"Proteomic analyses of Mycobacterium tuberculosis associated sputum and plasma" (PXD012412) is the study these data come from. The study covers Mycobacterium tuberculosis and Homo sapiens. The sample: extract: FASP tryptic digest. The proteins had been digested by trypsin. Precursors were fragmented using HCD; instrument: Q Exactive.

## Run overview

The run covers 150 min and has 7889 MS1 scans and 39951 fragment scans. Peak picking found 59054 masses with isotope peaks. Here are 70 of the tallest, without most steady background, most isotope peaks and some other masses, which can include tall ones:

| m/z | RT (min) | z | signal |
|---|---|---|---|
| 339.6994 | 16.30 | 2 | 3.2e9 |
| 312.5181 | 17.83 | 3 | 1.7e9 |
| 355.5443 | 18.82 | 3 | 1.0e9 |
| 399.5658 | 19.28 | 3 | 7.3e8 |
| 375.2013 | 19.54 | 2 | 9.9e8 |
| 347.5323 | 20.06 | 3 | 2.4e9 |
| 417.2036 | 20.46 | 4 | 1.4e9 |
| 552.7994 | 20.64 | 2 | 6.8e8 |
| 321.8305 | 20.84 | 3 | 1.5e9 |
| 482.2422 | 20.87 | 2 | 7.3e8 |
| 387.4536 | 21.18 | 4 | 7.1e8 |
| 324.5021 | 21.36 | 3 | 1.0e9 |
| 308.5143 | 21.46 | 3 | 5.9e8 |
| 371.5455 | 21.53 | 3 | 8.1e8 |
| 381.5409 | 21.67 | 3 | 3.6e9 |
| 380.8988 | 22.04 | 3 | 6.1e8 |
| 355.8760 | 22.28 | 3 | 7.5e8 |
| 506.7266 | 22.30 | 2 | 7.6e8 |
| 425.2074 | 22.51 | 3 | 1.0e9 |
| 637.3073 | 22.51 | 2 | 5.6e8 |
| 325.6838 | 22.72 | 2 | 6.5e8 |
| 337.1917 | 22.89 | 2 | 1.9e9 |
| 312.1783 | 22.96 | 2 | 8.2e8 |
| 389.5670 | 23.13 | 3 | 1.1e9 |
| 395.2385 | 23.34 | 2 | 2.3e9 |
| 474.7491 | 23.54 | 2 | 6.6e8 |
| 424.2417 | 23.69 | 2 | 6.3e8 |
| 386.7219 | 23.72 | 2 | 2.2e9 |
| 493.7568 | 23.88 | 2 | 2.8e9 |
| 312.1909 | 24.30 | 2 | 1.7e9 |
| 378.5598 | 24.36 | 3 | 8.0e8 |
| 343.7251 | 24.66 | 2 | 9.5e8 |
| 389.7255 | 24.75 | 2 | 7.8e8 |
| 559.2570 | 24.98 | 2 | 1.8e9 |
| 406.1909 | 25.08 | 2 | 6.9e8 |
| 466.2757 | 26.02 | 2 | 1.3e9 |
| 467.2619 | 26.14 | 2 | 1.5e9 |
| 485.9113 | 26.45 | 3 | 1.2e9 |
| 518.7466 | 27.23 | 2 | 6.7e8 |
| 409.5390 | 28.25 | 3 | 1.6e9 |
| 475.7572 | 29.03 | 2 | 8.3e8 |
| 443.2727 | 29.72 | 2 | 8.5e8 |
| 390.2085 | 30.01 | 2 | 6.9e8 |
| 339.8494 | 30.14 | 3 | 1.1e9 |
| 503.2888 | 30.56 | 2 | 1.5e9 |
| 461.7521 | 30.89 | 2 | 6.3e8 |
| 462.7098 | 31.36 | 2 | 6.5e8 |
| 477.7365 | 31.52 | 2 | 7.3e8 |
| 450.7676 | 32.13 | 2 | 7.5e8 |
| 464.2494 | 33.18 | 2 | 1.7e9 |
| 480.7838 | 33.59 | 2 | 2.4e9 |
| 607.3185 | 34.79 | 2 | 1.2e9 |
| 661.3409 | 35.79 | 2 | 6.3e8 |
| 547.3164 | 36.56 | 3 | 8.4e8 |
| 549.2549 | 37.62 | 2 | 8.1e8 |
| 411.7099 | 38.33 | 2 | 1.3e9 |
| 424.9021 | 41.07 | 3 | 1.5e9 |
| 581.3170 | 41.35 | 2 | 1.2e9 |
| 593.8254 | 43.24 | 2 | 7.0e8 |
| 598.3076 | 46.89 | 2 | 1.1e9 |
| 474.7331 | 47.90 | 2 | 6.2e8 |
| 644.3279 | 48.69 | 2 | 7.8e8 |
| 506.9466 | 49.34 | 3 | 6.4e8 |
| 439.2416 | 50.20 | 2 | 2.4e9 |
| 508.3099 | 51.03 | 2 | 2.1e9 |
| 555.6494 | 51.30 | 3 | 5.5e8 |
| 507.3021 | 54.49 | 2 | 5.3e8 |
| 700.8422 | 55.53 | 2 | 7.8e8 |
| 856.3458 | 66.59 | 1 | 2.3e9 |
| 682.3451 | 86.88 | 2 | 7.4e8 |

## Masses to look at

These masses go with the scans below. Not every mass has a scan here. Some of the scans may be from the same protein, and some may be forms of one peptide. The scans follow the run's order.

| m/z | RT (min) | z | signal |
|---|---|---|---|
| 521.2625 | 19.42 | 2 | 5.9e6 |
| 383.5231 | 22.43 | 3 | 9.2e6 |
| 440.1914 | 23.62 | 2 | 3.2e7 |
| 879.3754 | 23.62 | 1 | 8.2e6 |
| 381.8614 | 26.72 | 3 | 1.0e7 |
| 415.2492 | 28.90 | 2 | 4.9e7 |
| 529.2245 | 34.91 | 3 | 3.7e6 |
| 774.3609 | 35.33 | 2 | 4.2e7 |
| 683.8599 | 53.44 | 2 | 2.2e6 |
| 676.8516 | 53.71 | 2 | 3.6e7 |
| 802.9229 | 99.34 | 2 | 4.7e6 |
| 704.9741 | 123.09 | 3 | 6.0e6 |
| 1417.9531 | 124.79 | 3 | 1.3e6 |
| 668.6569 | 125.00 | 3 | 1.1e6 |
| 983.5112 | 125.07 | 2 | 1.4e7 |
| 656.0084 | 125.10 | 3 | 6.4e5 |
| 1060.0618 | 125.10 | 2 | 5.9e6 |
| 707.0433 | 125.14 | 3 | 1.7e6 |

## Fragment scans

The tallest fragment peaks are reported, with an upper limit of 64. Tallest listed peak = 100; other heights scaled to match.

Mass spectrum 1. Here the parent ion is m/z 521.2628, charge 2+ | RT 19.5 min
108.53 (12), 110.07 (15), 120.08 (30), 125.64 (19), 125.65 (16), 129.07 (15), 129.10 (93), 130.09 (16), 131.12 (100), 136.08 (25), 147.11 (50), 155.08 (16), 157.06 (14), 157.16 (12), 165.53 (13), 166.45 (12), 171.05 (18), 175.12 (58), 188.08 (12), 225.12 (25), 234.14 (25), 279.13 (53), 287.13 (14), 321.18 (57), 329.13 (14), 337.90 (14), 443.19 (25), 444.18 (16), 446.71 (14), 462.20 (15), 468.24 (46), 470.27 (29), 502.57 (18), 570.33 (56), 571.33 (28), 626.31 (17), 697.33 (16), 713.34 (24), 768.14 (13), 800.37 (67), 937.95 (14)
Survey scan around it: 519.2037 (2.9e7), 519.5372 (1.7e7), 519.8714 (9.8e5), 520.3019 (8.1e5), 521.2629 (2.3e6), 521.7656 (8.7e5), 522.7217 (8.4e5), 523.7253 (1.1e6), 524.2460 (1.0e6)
Matched peaks: 120.08: Imm-F, 129.10: y1-H2O, 130.09: y1-NH3, 147.11: y1, 225.12: b2-NH3, 234.14: y2, 321.18: y3, 468.24: y4, 626.31: y6, 713.34: y7, 800.37: y8
Assignment: IQSSGTFSSK
Assignment confidence: 0.99
From: Alpha-2-macroglobulin (A2M, P01023)

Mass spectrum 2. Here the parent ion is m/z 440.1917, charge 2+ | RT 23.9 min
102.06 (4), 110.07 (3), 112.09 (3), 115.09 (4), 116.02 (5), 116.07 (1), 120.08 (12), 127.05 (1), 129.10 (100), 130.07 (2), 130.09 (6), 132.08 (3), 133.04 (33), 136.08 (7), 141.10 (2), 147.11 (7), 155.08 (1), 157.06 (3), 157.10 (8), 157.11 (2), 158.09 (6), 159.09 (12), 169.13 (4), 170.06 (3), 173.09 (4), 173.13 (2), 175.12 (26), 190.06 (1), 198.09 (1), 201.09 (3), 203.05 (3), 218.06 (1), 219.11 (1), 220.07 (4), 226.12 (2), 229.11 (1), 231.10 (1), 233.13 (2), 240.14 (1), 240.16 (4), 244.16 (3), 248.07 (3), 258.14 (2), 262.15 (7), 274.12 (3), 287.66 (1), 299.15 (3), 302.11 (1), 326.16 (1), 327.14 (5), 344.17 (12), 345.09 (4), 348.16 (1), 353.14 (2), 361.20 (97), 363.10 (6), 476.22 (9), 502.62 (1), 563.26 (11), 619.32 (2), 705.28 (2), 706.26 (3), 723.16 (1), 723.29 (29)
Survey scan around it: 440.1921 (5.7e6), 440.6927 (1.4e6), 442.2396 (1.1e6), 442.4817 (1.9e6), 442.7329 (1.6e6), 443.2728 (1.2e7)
Matched peaks: 112.09: Imm-R-NH3, 129.10: a2, 133.04: Imm-C(cam), 157.10: b2, 157.11: y1-H2O, 158.09: y1-NH3, 159.09: Imm-W, 175.12: y1, 220.07: internal C[Carbamidomethyl]S-CO, 248.07: internal C[Carbamidomethyl]S, 274.12: internal DW-CO, 302.11: internal DW, 344.17: y2-NH3, 345.09: internal C[Carbamidomethyl]SD-H2O, 353.14: y5-H2O(2+), 361.20: y2, 363.10: internal C[Carbamidomethyl]SD, 476.22: y3, 563.26: y4, 705.28: y5-H2O, 706.26: y5-NH3, 723.29: y5
Assignment: GVC[Carbamidomethyl]SDWR
Assignment confidence: 0.99
From: Mucin-5B (MUC5B, Q9HC84)

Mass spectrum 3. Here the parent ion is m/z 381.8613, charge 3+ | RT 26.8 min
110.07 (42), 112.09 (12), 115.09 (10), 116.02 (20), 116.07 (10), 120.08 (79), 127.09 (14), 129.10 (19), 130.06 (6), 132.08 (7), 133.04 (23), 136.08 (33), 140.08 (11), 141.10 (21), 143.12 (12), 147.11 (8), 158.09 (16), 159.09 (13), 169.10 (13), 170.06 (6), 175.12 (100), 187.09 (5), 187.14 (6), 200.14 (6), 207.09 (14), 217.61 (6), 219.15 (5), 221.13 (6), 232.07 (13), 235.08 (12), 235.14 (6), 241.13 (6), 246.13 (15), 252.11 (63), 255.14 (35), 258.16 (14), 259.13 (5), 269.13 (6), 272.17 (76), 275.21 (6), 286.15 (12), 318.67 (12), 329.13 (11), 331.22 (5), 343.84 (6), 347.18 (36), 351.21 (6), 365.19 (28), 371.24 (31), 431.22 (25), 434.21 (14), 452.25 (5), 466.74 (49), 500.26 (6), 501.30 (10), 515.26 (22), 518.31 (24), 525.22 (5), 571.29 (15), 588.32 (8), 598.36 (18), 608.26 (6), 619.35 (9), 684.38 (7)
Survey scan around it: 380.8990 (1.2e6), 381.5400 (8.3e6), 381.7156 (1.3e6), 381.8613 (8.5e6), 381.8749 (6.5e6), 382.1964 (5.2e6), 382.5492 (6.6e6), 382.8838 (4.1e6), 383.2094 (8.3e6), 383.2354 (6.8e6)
Matched peaks: 110.07: Imm-H, 112.09: Imm-R-NH3, 120.08: Imm-F, 133.04: Imm-C(cam), 158.09: y1-NH3, 175.12: y1, 235.08: b2-NH3, 252.11: b2, 255.14: y2-NH3, 272.17: y2, 347.18: b3-H2O, 365.19: b3, 371.24: y3, 518.31: y4, 525.22: b4, 608.26: b5-H2O, 619.35: y5
Assignment: HNIC[Carbamidomethyl]TFVPR
Assignment confidence: 0.99
From: Myeloblastin (PRTN3, P24158)

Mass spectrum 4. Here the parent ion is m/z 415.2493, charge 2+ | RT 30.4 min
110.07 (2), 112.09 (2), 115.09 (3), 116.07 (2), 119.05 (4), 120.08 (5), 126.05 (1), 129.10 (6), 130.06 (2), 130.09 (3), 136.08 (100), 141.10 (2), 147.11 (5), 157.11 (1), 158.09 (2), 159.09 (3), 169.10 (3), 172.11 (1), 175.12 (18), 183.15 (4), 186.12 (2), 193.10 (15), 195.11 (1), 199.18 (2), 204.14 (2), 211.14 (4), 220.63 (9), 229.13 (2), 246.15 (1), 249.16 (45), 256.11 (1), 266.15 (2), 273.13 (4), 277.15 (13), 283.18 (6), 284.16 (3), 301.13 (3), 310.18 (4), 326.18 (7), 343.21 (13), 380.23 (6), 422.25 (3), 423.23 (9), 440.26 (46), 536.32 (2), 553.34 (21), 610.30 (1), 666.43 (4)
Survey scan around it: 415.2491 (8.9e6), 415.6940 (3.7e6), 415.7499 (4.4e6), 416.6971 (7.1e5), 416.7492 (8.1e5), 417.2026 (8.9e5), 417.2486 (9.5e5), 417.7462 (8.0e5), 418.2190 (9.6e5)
Matched peaks: 110.07: Imm-H, 120.08: Imm-F, 129.10: y1-H2O, 130.09: y1-NH3, 147.11: y1, 277.15: y2-NH3, 423.23: b4, 536.32: b5
Assignment: TLHAIFK
Assignment confidence: 0.85
Could also be: anything else 0.15
From: Hepatocyte nuclear factor 6 (ONECUT1, Q9UBC0)

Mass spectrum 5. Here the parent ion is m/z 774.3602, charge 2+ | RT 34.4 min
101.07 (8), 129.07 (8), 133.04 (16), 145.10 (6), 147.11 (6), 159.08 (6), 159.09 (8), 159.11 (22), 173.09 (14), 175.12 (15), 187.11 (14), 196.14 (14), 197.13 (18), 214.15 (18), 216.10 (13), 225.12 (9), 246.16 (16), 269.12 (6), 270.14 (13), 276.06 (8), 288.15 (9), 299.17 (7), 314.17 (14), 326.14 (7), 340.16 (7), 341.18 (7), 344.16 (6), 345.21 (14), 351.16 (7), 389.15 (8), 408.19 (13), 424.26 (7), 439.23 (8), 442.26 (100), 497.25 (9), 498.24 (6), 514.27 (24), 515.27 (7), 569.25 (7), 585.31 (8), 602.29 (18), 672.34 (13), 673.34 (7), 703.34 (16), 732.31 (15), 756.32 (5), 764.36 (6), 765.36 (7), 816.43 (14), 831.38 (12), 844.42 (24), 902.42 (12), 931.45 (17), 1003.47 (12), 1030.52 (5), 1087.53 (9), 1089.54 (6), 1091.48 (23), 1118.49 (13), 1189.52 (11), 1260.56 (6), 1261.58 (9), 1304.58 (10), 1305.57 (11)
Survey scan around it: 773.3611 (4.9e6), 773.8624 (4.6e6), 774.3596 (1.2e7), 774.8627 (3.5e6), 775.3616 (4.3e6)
Matched peaks: 101.07: a2, 129.07: b2, 133.04: Imm-C(cam), 147.11: y1, 216.10: internal TGG, 269.12: b4-H2O, 326.14: b5-H2O, 344.16: b5, 345.21: y3, 424.26: y4-H2O, 439.23: b6-H2O, 442.26: y4, 602.29: y5, 703.34: y6, 765.36: prec-H2O(2+), 816.43: y7, 931.45: y8, 1091.48: y9, 1261.58: y11
Assignment: GATGGLC[Carbamidomethyl]DLTC[Carbamidomethyl]PPTK
Assignment confidence: 0.99
From: Mucin-5B (MUC5B, Q9HC84)
Probable co-eluting peptide: QLGC[Carbamidomethyl]GWATSAPGNAR, charge 2, m/z 773.36; its peaks: 175.12: y1, 246.16: y2, 299.17: b3, 514.27: y5, 672.34: y7, 844.42: y9, 1087.53: y11, 1304.58: y13

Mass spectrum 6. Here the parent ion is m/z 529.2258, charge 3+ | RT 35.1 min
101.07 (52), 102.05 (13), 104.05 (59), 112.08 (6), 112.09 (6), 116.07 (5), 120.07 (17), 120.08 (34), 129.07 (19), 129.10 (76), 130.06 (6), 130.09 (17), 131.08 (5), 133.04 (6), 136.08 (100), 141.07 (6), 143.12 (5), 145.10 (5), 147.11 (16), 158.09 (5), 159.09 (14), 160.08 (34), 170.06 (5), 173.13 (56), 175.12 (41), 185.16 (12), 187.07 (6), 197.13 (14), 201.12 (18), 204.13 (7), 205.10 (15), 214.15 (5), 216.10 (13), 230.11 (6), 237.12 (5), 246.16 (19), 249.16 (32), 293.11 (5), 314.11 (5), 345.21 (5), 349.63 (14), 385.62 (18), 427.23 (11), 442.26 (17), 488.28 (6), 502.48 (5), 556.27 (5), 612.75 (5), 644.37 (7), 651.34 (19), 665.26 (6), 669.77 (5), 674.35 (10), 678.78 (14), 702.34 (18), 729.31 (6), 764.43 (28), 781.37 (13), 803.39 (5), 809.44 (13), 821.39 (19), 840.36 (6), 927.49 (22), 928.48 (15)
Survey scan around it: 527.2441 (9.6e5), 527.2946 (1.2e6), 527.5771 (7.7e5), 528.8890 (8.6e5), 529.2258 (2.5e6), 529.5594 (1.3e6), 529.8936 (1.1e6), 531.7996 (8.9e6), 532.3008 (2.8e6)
Matched peaks: 101.07: a2, 116.07: y2-NH3(2+), 129.07: b2, 129.10: y1-H2O, 130.09: y1-NH3, 133.04: Imm-C(cam), 147.11: y1, 230.11: b3, 345.21: y3, 442.26: y4, 669.77: y12-H2O(2+), 678.78: y12(2+), 729.31: y13(2+)
Assignment: GATGGLC[Carbamidomethyl]DLTC[Carbamidomethyl]PPTK, carrying a calcium ion in place of two protons (+37.947 Da) at an undetermined site
Assignment confidence: 0.40
Could also be: anything else 0.60
From: Mucin-5B (MUC5B, Q9HC84), if the peptide is right

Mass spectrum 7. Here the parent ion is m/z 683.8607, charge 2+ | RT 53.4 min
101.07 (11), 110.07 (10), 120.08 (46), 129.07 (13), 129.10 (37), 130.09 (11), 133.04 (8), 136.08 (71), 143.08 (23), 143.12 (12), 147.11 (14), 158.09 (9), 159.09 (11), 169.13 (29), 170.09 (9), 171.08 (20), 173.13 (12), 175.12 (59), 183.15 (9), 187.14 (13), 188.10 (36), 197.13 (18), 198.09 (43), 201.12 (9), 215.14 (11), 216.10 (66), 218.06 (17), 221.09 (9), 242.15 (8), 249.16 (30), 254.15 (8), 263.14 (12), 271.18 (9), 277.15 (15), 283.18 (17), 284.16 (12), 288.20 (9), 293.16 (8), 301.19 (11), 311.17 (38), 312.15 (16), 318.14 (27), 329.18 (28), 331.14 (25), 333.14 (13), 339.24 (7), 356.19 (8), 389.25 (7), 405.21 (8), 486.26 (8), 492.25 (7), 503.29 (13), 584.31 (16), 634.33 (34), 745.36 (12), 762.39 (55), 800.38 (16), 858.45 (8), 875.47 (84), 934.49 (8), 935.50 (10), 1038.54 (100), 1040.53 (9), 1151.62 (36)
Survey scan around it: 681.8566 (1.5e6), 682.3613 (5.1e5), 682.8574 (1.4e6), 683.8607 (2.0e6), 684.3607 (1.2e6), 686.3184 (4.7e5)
Matched peaks: none made
Assignment: none found

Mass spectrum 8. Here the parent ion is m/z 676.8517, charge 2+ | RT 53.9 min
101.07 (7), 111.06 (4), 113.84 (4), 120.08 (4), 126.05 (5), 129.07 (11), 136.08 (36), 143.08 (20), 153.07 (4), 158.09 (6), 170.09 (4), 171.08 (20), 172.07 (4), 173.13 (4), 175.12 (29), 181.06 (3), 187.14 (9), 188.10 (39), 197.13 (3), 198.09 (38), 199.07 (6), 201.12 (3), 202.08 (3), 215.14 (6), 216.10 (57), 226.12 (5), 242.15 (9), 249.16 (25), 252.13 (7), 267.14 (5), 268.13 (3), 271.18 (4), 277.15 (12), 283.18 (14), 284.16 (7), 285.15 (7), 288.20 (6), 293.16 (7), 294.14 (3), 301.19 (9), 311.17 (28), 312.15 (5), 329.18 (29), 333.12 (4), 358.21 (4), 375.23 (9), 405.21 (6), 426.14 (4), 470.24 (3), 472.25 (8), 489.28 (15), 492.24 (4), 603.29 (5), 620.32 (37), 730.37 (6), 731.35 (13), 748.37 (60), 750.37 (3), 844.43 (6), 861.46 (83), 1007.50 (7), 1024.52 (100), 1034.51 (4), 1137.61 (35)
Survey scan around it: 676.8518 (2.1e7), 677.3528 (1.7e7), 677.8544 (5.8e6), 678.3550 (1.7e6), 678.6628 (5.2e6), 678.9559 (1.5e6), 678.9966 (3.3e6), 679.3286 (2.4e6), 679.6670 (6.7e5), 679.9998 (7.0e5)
Matched peaks: 101.07: Imm-Q, 136.08: Imm-Y, 158.09: y1-NH3, 173.13: internal SL-CO, 175.12: y1, 187.14: internal TL-CO, 188.10: a2, 197.13: internal TL-H2O, 198.09: b2-H2O, 199.07: b2-NH3, 201.12: internal SL, 202.08: internal NS, 215.14: internal TL, 216.10: b2, 242.15: internal LQ, 249.16: internal LY-CO, 271.18: y2-NH3, 277.15: internal LY, 288.20: y2, 301.19: a3, 311.17: b3-H2O, 329.18: b3, 333.12: internal MNS, 358.21: y3-NH3, 375.23: y3, 405.21: internal YLQ, 472.25: y4-NH3, 489.28: y4, 492.24: b4, 603.29: y5-NH3, 620.32: y5, 730.37: y6-H2O, 731.35: y6-NH3, 748.37: y6, 844.43: y7-NH3, 861.46: y7, 1007.50: y8-NH3, 1024.52: y8, 1137.61: y9
Assignment: NTLYLQMNSLR
Assignment confidence: 0.99
From: Immunoglobulin heavy variable 3-23 (IGHV3-23, P01764) (or a close relative)

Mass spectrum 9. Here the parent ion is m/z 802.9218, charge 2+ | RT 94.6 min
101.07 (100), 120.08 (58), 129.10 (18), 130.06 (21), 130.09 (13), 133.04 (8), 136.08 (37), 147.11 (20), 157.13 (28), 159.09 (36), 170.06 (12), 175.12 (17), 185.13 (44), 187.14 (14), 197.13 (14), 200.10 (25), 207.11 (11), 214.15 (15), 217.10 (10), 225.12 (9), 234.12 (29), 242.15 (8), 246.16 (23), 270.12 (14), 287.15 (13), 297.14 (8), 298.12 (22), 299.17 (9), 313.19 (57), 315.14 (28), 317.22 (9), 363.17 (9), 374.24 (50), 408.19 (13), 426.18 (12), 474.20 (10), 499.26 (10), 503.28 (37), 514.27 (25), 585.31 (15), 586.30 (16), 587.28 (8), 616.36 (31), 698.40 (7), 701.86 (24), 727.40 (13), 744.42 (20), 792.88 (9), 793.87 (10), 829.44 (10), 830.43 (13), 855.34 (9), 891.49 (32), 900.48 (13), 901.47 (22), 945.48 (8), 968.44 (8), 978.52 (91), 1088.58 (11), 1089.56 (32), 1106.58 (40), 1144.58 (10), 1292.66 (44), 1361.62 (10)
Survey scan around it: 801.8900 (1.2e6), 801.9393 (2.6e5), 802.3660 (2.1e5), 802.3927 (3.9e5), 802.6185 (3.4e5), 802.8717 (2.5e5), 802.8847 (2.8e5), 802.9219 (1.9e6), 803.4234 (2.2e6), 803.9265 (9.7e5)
Matched peaks: 101.07: Imm-Q, 120.08: Imm-F, 129.10: y1-H2O, 130.09: y1-NH3, 147.11: y1, 157.13: a2, 159.09: Imm-W, 185.13: b2, 200.10: internal AQ, 214.15: internal QL-CO, 242.15: internal QL, 287.15: internal QW-CO, 313.19: b3, 315.14: internal QW, 317.22: y3, 363.17: internal QSF, 374.24: y4, 499.26: b4, 503.28: y5, 616.36: y6, 701.86: y12-H2O(2+), 727.40: y7-NH3, 744.42: y7, 891.49: y8, 978.52: y9, 1088.58: y10-H2O, 1089.56: y10-NH3, 1106.58: y10, 1292.66: y11
Assignment: IAQWQSFQLEGGLK
Assignment confidence: 0.99
From: Alpha-2-macroglobulin (A2M, P01023)

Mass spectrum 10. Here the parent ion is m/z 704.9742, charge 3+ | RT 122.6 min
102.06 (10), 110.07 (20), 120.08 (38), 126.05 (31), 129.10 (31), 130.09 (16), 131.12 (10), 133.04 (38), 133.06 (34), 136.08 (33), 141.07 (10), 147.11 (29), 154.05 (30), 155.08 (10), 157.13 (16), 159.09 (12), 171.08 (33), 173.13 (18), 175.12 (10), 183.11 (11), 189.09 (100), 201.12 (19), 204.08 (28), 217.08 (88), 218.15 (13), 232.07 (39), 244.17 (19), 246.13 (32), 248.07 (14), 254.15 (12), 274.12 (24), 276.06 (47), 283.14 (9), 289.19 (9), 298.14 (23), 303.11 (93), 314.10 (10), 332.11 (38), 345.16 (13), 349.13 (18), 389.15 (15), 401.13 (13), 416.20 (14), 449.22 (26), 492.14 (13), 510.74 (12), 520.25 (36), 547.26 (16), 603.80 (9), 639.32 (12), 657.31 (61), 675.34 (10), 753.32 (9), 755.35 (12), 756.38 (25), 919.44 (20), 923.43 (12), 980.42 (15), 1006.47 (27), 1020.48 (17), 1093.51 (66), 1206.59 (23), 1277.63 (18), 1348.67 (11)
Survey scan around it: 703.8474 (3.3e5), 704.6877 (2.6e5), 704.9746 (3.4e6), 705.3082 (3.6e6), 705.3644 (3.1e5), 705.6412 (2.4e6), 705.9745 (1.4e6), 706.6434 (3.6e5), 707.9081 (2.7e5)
Matched peaks: 102.06: Imm-E, 110.07: Imm-H, 129.10: y1-H2O, 130.09: y1-NH3, 133.04: Imm-C(cam), 136.08: Imm-Y, 147.11: y1, 189.09: a2, 201.12: y2-NH3, 204.08: internal C[Carbamidomethyl]A-CO, 217.08: b2, 218.15: y2, 232.07: internal C[Carbamidomethyl]A, 246.13: internal C[Carbamidomethyl]L-CO, 248.07: internal DC[Carbamidomethyl]-CO, 274.12: internal C[Carbamidomethyl]L, 276.06: internal DC[Carbamidomethyl], 289.19: y3, 303.11: internal C[Carbamidomethyl]AA, 314.10: b3-H2O, 332.11: b3, 345.16: internal LC[Carbamidomethyl]A, 389.15: internal DC[Carbamidomethyl]L, 416.20: internal LC[Carbamidomethyl]AA, 449.22: y4, 492.14: b4, 520.25: y5, 547.26: y10(2+), 603.80: y11(2+), 639.32: y12(2+), 657.31: y6, 756.38: y7, 919.44: y8, 1006.47: y9, 1093.51: y10, 1206.59: y11, 1277.63: y12, 1348.67: y13
Assignment: SEDC[Carbamidomethyl]LC[Carbamidomethyl]AALSSYVHAC[Carbamidomethyl]AAK
Assignment confidence: 0.99
From: Mucin-5B (MUC5B, Q9HC84) (or a close relative)

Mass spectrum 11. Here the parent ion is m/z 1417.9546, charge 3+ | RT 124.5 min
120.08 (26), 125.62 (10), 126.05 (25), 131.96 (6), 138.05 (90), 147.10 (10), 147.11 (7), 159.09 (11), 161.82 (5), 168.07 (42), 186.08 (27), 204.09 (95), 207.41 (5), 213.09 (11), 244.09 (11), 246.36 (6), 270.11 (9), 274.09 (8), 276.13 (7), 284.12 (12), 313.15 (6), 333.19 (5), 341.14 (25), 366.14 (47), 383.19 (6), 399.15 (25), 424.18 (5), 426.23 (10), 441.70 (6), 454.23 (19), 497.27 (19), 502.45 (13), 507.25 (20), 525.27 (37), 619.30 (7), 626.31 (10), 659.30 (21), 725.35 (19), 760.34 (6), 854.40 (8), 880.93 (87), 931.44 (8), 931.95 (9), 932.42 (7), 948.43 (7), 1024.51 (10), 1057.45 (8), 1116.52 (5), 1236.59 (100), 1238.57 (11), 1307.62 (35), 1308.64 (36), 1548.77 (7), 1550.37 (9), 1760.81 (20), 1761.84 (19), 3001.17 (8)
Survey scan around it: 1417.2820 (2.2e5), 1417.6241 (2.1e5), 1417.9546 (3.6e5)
Matched peaks: none made
Assignment: unidentified

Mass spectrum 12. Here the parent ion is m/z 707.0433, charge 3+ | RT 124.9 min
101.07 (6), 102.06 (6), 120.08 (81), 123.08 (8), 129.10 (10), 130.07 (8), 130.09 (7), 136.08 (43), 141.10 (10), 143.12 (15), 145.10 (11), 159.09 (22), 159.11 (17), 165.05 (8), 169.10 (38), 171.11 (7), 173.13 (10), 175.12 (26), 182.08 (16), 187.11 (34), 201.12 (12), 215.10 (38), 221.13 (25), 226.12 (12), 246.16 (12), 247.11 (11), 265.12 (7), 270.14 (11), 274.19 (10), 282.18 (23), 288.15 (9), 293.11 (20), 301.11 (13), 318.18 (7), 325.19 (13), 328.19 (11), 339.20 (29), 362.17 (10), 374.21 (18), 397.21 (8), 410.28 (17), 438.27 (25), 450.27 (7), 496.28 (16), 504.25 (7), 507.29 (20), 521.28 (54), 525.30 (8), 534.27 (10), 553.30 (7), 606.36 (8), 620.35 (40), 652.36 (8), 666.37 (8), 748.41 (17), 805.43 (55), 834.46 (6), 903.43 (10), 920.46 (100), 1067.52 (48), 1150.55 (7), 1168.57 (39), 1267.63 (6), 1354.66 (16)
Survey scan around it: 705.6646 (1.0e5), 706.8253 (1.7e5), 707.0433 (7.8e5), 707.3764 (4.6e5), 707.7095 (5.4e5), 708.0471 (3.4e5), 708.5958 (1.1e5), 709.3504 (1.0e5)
Matched peaks: 101.07: Imm-Q, 120.08: Imm-F, 141.10: internal PA-CO, 143.12: internal LG-CO, 169.10: internal PA, 171.11: internal LG, 173.13: internal VT-CO, 175.12: y1, 187.11: a2, 201.12: internal VT, 215.10: b2, 246.16: y2, 270.14: internal SVT-H2O, 282.18: internal IPA, 288.15: internal SVT, 301.11: internal N[Deamidated]GQ, 328.19: b3, 339.20: internal PALG, 374.21: y3, 397.21: internal DIPA, 438.27: internal PALGV, 496.28: b5, 504.25: y4-NH3, 521.28: y4, 525.30: internal PALGVS, 534.27: y9(2+), 620.35: y5, 748.41: y6, 805.43: y7, 834.46: b9-H2O, 903.43: y8-NH3, 920.46: y8, 1067.52: y9, 1150.55: y10-H2O, 1168.57: y10, 1267.63: y11, 1354.66: y12
Assignment: VDIPALGVSVTFN[Deamidated]GQVFQAR
Assignment confidence: 0.99
From: Mucin-5B (MUC5B, Q9HC84)

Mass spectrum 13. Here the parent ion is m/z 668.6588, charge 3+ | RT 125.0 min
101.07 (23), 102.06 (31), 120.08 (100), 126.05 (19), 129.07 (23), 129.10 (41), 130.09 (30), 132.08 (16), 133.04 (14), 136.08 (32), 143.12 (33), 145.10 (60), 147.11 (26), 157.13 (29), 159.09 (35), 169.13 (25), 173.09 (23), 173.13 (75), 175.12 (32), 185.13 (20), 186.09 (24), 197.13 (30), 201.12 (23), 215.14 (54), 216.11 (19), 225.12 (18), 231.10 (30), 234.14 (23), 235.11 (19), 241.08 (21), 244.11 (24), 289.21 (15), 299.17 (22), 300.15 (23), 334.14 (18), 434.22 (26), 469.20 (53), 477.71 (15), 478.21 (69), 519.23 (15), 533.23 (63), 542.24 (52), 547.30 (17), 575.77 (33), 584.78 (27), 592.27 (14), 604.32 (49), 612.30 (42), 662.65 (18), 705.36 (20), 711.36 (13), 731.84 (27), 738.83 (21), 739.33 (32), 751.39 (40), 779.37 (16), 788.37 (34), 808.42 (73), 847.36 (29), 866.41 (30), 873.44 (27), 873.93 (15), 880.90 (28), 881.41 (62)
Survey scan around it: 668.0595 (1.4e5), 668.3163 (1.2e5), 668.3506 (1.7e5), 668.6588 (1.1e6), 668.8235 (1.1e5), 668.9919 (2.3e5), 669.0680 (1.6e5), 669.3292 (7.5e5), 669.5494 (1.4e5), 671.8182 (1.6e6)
Matched peaks: 101.07: Imm-Q, 102.06: a1, 120.08: Imm-F, 129.10: y1-H2O, 130.09: y1-NH3, 147.11: y1, 231.10: a2, 234.14: y2, 241.08: b2-H2O, 300.15: internal EGL, 612.30: y6, 662.65: prec-H2O(3+), 711.36: y7, 731.84: y13(2+), 808.42: y8, 873.44: y16(2+)
Assignment: EEGLILFDQIPVSSGFSK, carrying a calcium ion in place of two protons (+37.947 Da) at an undetermined site
Assignment confidence: 0.40
Could also be: anything else 0.60
From: Mucin-5B (MUC5B, Q9HC84), if the peptide is right

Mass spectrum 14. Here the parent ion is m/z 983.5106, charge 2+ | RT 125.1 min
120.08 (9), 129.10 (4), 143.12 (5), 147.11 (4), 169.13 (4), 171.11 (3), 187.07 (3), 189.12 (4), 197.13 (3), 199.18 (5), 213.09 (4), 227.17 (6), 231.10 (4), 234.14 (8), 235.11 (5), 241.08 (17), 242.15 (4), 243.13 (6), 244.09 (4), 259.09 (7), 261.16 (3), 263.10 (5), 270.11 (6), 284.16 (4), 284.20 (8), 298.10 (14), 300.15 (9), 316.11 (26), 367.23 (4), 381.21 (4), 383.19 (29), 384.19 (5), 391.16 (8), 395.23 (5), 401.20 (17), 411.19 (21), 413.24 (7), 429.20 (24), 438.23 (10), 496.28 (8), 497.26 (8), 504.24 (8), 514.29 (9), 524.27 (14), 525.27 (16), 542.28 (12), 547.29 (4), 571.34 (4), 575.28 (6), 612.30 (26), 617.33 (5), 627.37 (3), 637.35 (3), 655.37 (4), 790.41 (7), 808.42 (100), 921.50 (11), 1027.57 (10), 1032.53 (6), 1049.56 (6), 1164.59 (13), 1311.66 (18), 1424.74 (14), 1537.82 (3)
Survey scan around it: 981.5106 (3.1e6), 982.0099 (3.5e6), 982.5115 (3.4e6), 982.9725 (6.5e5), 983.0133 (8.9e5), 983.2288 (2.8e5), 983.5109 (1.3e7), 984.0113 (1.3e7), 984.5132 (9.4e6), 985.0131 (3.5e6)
Matched peaks: 120.08: Imm-F, 129.10: y1-H2O, 143.12: internal GL-CO, 147.11: y1, 169.13: internal PV-CO, 171.11: internal GL, 187.07: internal EG, 197.13: internal PV, 199.18: internal LI-CO, 227.17: internal LI, 231.10: a2, 234.14: y2, 235.11: internal FS, 241.08: b2-H2O, 242.15: internal QI, 244.09: internal DQ, 259.09: b2, 261.16: internal LF, 263.10: internal FD, 284.16: internal PVS, 284.20: internal GLI, 298.10: b3-H2O, 300.15: internal EGL, 316.11: b3, 381.21: y3, 391.16: internal FDQ, 401.20: a4, 411.19: b4-H2O, 413.24: internal EGLI, 429.20: b4, 438.23: y4, 504.24: internal LFDQ, 514.29: a5, 524.27: b5-H2O, 525.27: y5, 542.28: b5, 575.28: internal PVSSGF, 612.30: y6, 627.37: a6, 637.35: b6-H2O, 655.37: b6, 790.41: y8-H2O, 808.42: y8, 921.50: y9, 1032.53: y10-NH3, 1049.56: y10, 1164.59: y11, 1311.66: y12, 1424.74: y13, 1537.82: y14
Assignment: EEGLILFDQIPVSSGFSK
Assignment confidence: 0.99
From: Mucin-5B (MUC5B, Q9HC84)

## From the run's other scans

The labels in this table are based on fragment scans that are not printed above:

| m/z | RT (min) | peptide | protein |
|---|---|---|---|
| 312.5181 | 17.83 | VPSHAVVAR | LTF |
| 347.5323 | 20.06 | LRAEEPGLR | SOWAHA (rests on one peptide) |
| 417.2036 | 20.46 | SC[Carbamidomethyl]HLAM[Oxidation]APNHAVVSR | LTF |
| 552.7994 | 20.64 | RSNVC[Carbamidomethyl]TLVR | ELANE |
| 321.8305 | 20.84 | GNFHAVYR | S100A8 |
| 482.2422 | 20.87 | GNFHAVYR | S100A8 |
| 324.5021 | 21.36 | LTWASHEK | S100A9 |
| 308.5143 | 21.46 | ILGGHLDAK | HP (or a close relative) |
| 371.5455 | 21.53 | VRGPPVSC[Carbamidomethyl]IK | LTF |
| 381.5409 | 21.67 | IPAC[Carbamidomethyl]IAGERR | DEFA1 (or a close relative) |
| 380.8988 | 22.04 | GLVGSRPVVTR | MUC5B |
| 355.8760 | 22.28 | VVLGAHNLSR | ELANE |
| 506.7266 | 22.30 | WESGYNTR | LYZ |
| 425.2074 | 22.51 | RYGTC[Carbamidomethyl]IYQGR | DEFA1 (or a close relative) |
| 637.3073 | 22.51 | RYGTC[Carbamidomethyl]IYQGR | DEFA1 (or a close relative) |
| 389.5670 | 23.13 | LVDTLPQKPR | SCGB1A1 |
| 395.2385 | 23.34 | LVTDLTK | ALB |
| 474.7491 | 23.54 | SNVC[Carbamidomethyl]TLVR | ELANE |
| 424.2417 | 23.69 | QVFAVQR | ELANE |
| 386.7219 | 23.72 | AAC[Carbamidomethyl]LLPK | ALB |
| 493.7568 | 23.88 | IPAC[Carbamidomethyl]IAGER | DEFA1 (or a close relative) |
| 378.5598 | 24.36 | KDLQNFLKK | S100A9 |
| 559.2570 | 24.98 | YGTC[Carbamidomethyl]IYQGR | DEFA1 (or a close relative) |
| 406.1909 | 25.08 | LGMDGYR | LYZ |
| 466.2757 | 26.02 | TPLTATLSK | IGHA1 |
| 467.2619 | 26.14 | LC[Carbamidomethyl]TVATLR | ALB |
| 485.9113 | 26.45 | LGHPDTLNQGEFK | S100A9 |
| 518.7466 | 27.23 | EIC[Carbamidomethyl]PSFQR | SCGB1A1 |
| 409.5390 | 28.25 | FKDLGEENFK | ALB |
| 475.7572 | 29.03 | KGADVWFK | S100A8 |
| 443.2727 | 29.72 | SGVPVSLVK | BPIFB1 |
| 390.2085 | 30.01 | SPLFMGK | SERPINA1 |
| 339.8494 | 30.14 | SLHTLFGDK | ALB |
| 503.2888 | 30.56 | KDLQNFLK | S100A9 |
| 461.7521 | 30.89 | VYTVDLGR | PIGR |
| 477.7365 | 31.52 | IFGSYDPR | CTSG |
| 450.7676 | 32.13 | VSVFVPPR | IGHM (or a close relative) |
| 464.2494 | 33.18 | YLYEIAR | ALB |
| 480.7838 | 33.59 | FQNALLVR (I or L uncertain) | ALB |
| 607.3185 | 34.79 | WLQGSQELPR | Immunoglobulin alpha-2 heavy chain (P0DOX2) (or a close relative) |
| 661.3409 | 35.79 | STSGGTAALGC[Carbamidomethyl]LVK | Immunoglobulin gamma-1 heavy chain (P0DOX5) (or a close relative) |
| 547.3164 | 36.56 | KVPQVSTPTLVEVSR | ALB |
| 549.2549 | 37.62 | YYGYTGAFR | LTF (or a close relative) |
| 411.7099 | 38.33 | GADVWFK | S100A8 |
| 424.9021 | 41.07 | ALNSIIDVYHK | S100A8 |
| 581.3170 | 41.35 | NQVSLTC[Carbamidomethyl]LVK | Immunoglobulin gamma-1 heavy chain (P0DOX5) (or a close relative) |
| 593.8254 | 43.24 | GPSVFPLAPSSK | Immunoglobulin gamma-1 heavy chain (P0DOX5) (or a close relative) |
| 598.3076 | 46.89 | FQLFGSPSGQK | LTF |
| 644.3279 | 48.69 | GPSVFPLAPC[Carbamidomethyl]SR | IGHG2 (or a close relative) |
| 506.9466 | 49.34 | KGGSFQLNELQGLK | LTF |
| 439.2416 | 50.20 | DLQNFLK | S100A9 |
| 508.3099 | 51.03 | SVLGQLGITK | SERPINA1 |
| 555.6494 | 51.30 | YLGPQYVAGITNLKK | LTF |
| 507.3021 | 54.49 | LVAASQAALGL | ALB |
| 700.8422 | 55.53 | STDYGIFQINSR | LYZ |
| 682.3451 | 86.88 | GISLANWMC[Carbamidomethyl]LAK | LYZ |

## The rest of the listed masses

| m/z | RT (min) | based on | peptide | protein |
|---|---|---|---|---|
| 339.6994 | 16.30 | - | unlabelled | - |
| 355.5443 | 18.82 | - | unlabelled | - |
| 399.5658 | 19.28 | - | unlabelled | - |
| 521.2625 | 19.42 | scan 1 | IQSSGTFSSK | A2M |
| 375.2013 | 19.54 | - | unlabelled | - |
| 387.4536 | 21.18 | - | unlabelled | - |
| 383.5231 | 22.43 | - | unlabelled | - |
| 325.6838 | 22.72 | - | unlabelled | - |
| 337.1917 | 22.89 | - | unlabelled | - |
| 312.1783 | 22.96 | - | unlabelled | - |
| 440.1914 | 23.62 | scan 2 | GVC[Carbamidomethyl]SDWR | MUC5B |
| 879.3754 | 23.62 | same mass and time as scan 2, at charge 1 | GVC[Carbamidomethyl]SDWR | MUC5B |
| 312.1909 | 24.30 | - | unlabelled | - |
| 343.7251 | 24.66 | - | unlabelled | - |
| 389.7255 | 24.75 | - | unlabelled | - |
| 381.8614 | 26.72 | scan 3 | HNIC[Carbamidomethyl]TFVPR | PRTN3 |
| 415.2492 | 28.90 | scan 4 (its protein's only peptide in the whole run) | TLHAIFK | ONECUT1 (rests on one peptide) |
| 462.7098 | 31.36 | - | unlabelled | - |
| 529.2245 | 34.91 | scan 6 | GATGGLC[Carbamidomethyl]DLTC[Carbamidomethyl]PPTK plus a calcium ion in place of two protons (+37.947 Da), site not determined (only a guess) | MUC5B, if the peptide is right |
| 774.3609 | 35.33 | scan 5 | GATGGLC[Carbamidomethyl]DLTC[Carbamidomethyl]PPTK | MUC5B |
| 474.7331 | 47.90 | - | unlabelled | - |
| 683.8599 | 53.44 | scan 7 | unlabelled | - |
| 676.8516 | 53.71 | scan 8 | NTLYLQMNSLR | IGHV3-23 (or a close relative) |
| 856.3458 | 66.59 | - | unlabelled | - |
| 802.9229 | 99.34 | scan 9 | IAQWQSFQLEGGLK | A2M |
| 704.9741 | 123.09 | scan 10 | SEDC[Carbamidomethyl]LC[Carbamidomethyl]AALSSYVHAC[Carbamidomethyl]AAK | MUC5B (or a close relative) |
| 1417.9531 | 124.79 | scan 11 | unlabelled | - |
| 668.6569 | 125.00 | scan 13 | EEGLILFDQIPVSSGFSK and a calcium ion in place of two protons (+37.947 Da), position not fixed by the fragments (only a guess) | MUC5B, if the peptide is right |
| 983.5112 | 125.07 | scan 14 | EEGLILFDQIPVSSGFSK | MUC5B |
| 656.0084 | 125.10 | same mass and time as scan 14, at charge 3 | EEGLILFDQIPVSSGFSK | MUC5B |
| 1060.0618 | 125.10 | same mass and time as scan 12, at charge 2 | VDIPALGVSVTFN[Deamidated]GQVFQAR | MUC5B |
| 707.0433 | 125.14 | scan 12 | VDIPALGVSVTFN[Deamidated]GQVFQAR | MUC5B |

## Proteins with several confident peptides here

- Scans 1 and 9: 2 peptides of Alpha-2-macroglobulin (A2M, P01023). These scans cover residues 175-188 and 1280-1289 of its 1474 residues.
- Scans 2, 5, 10, 12 and 14: 5 peptides of Mucin-5B (MUC5B, Q9HC84). These scans cover residues 658-676, 5156-5173, 5188-5207 and 5342-5363 of its 5762 residues. 1 of the peptides could also come from a close relative. Scans 6 and 13 may belong here too.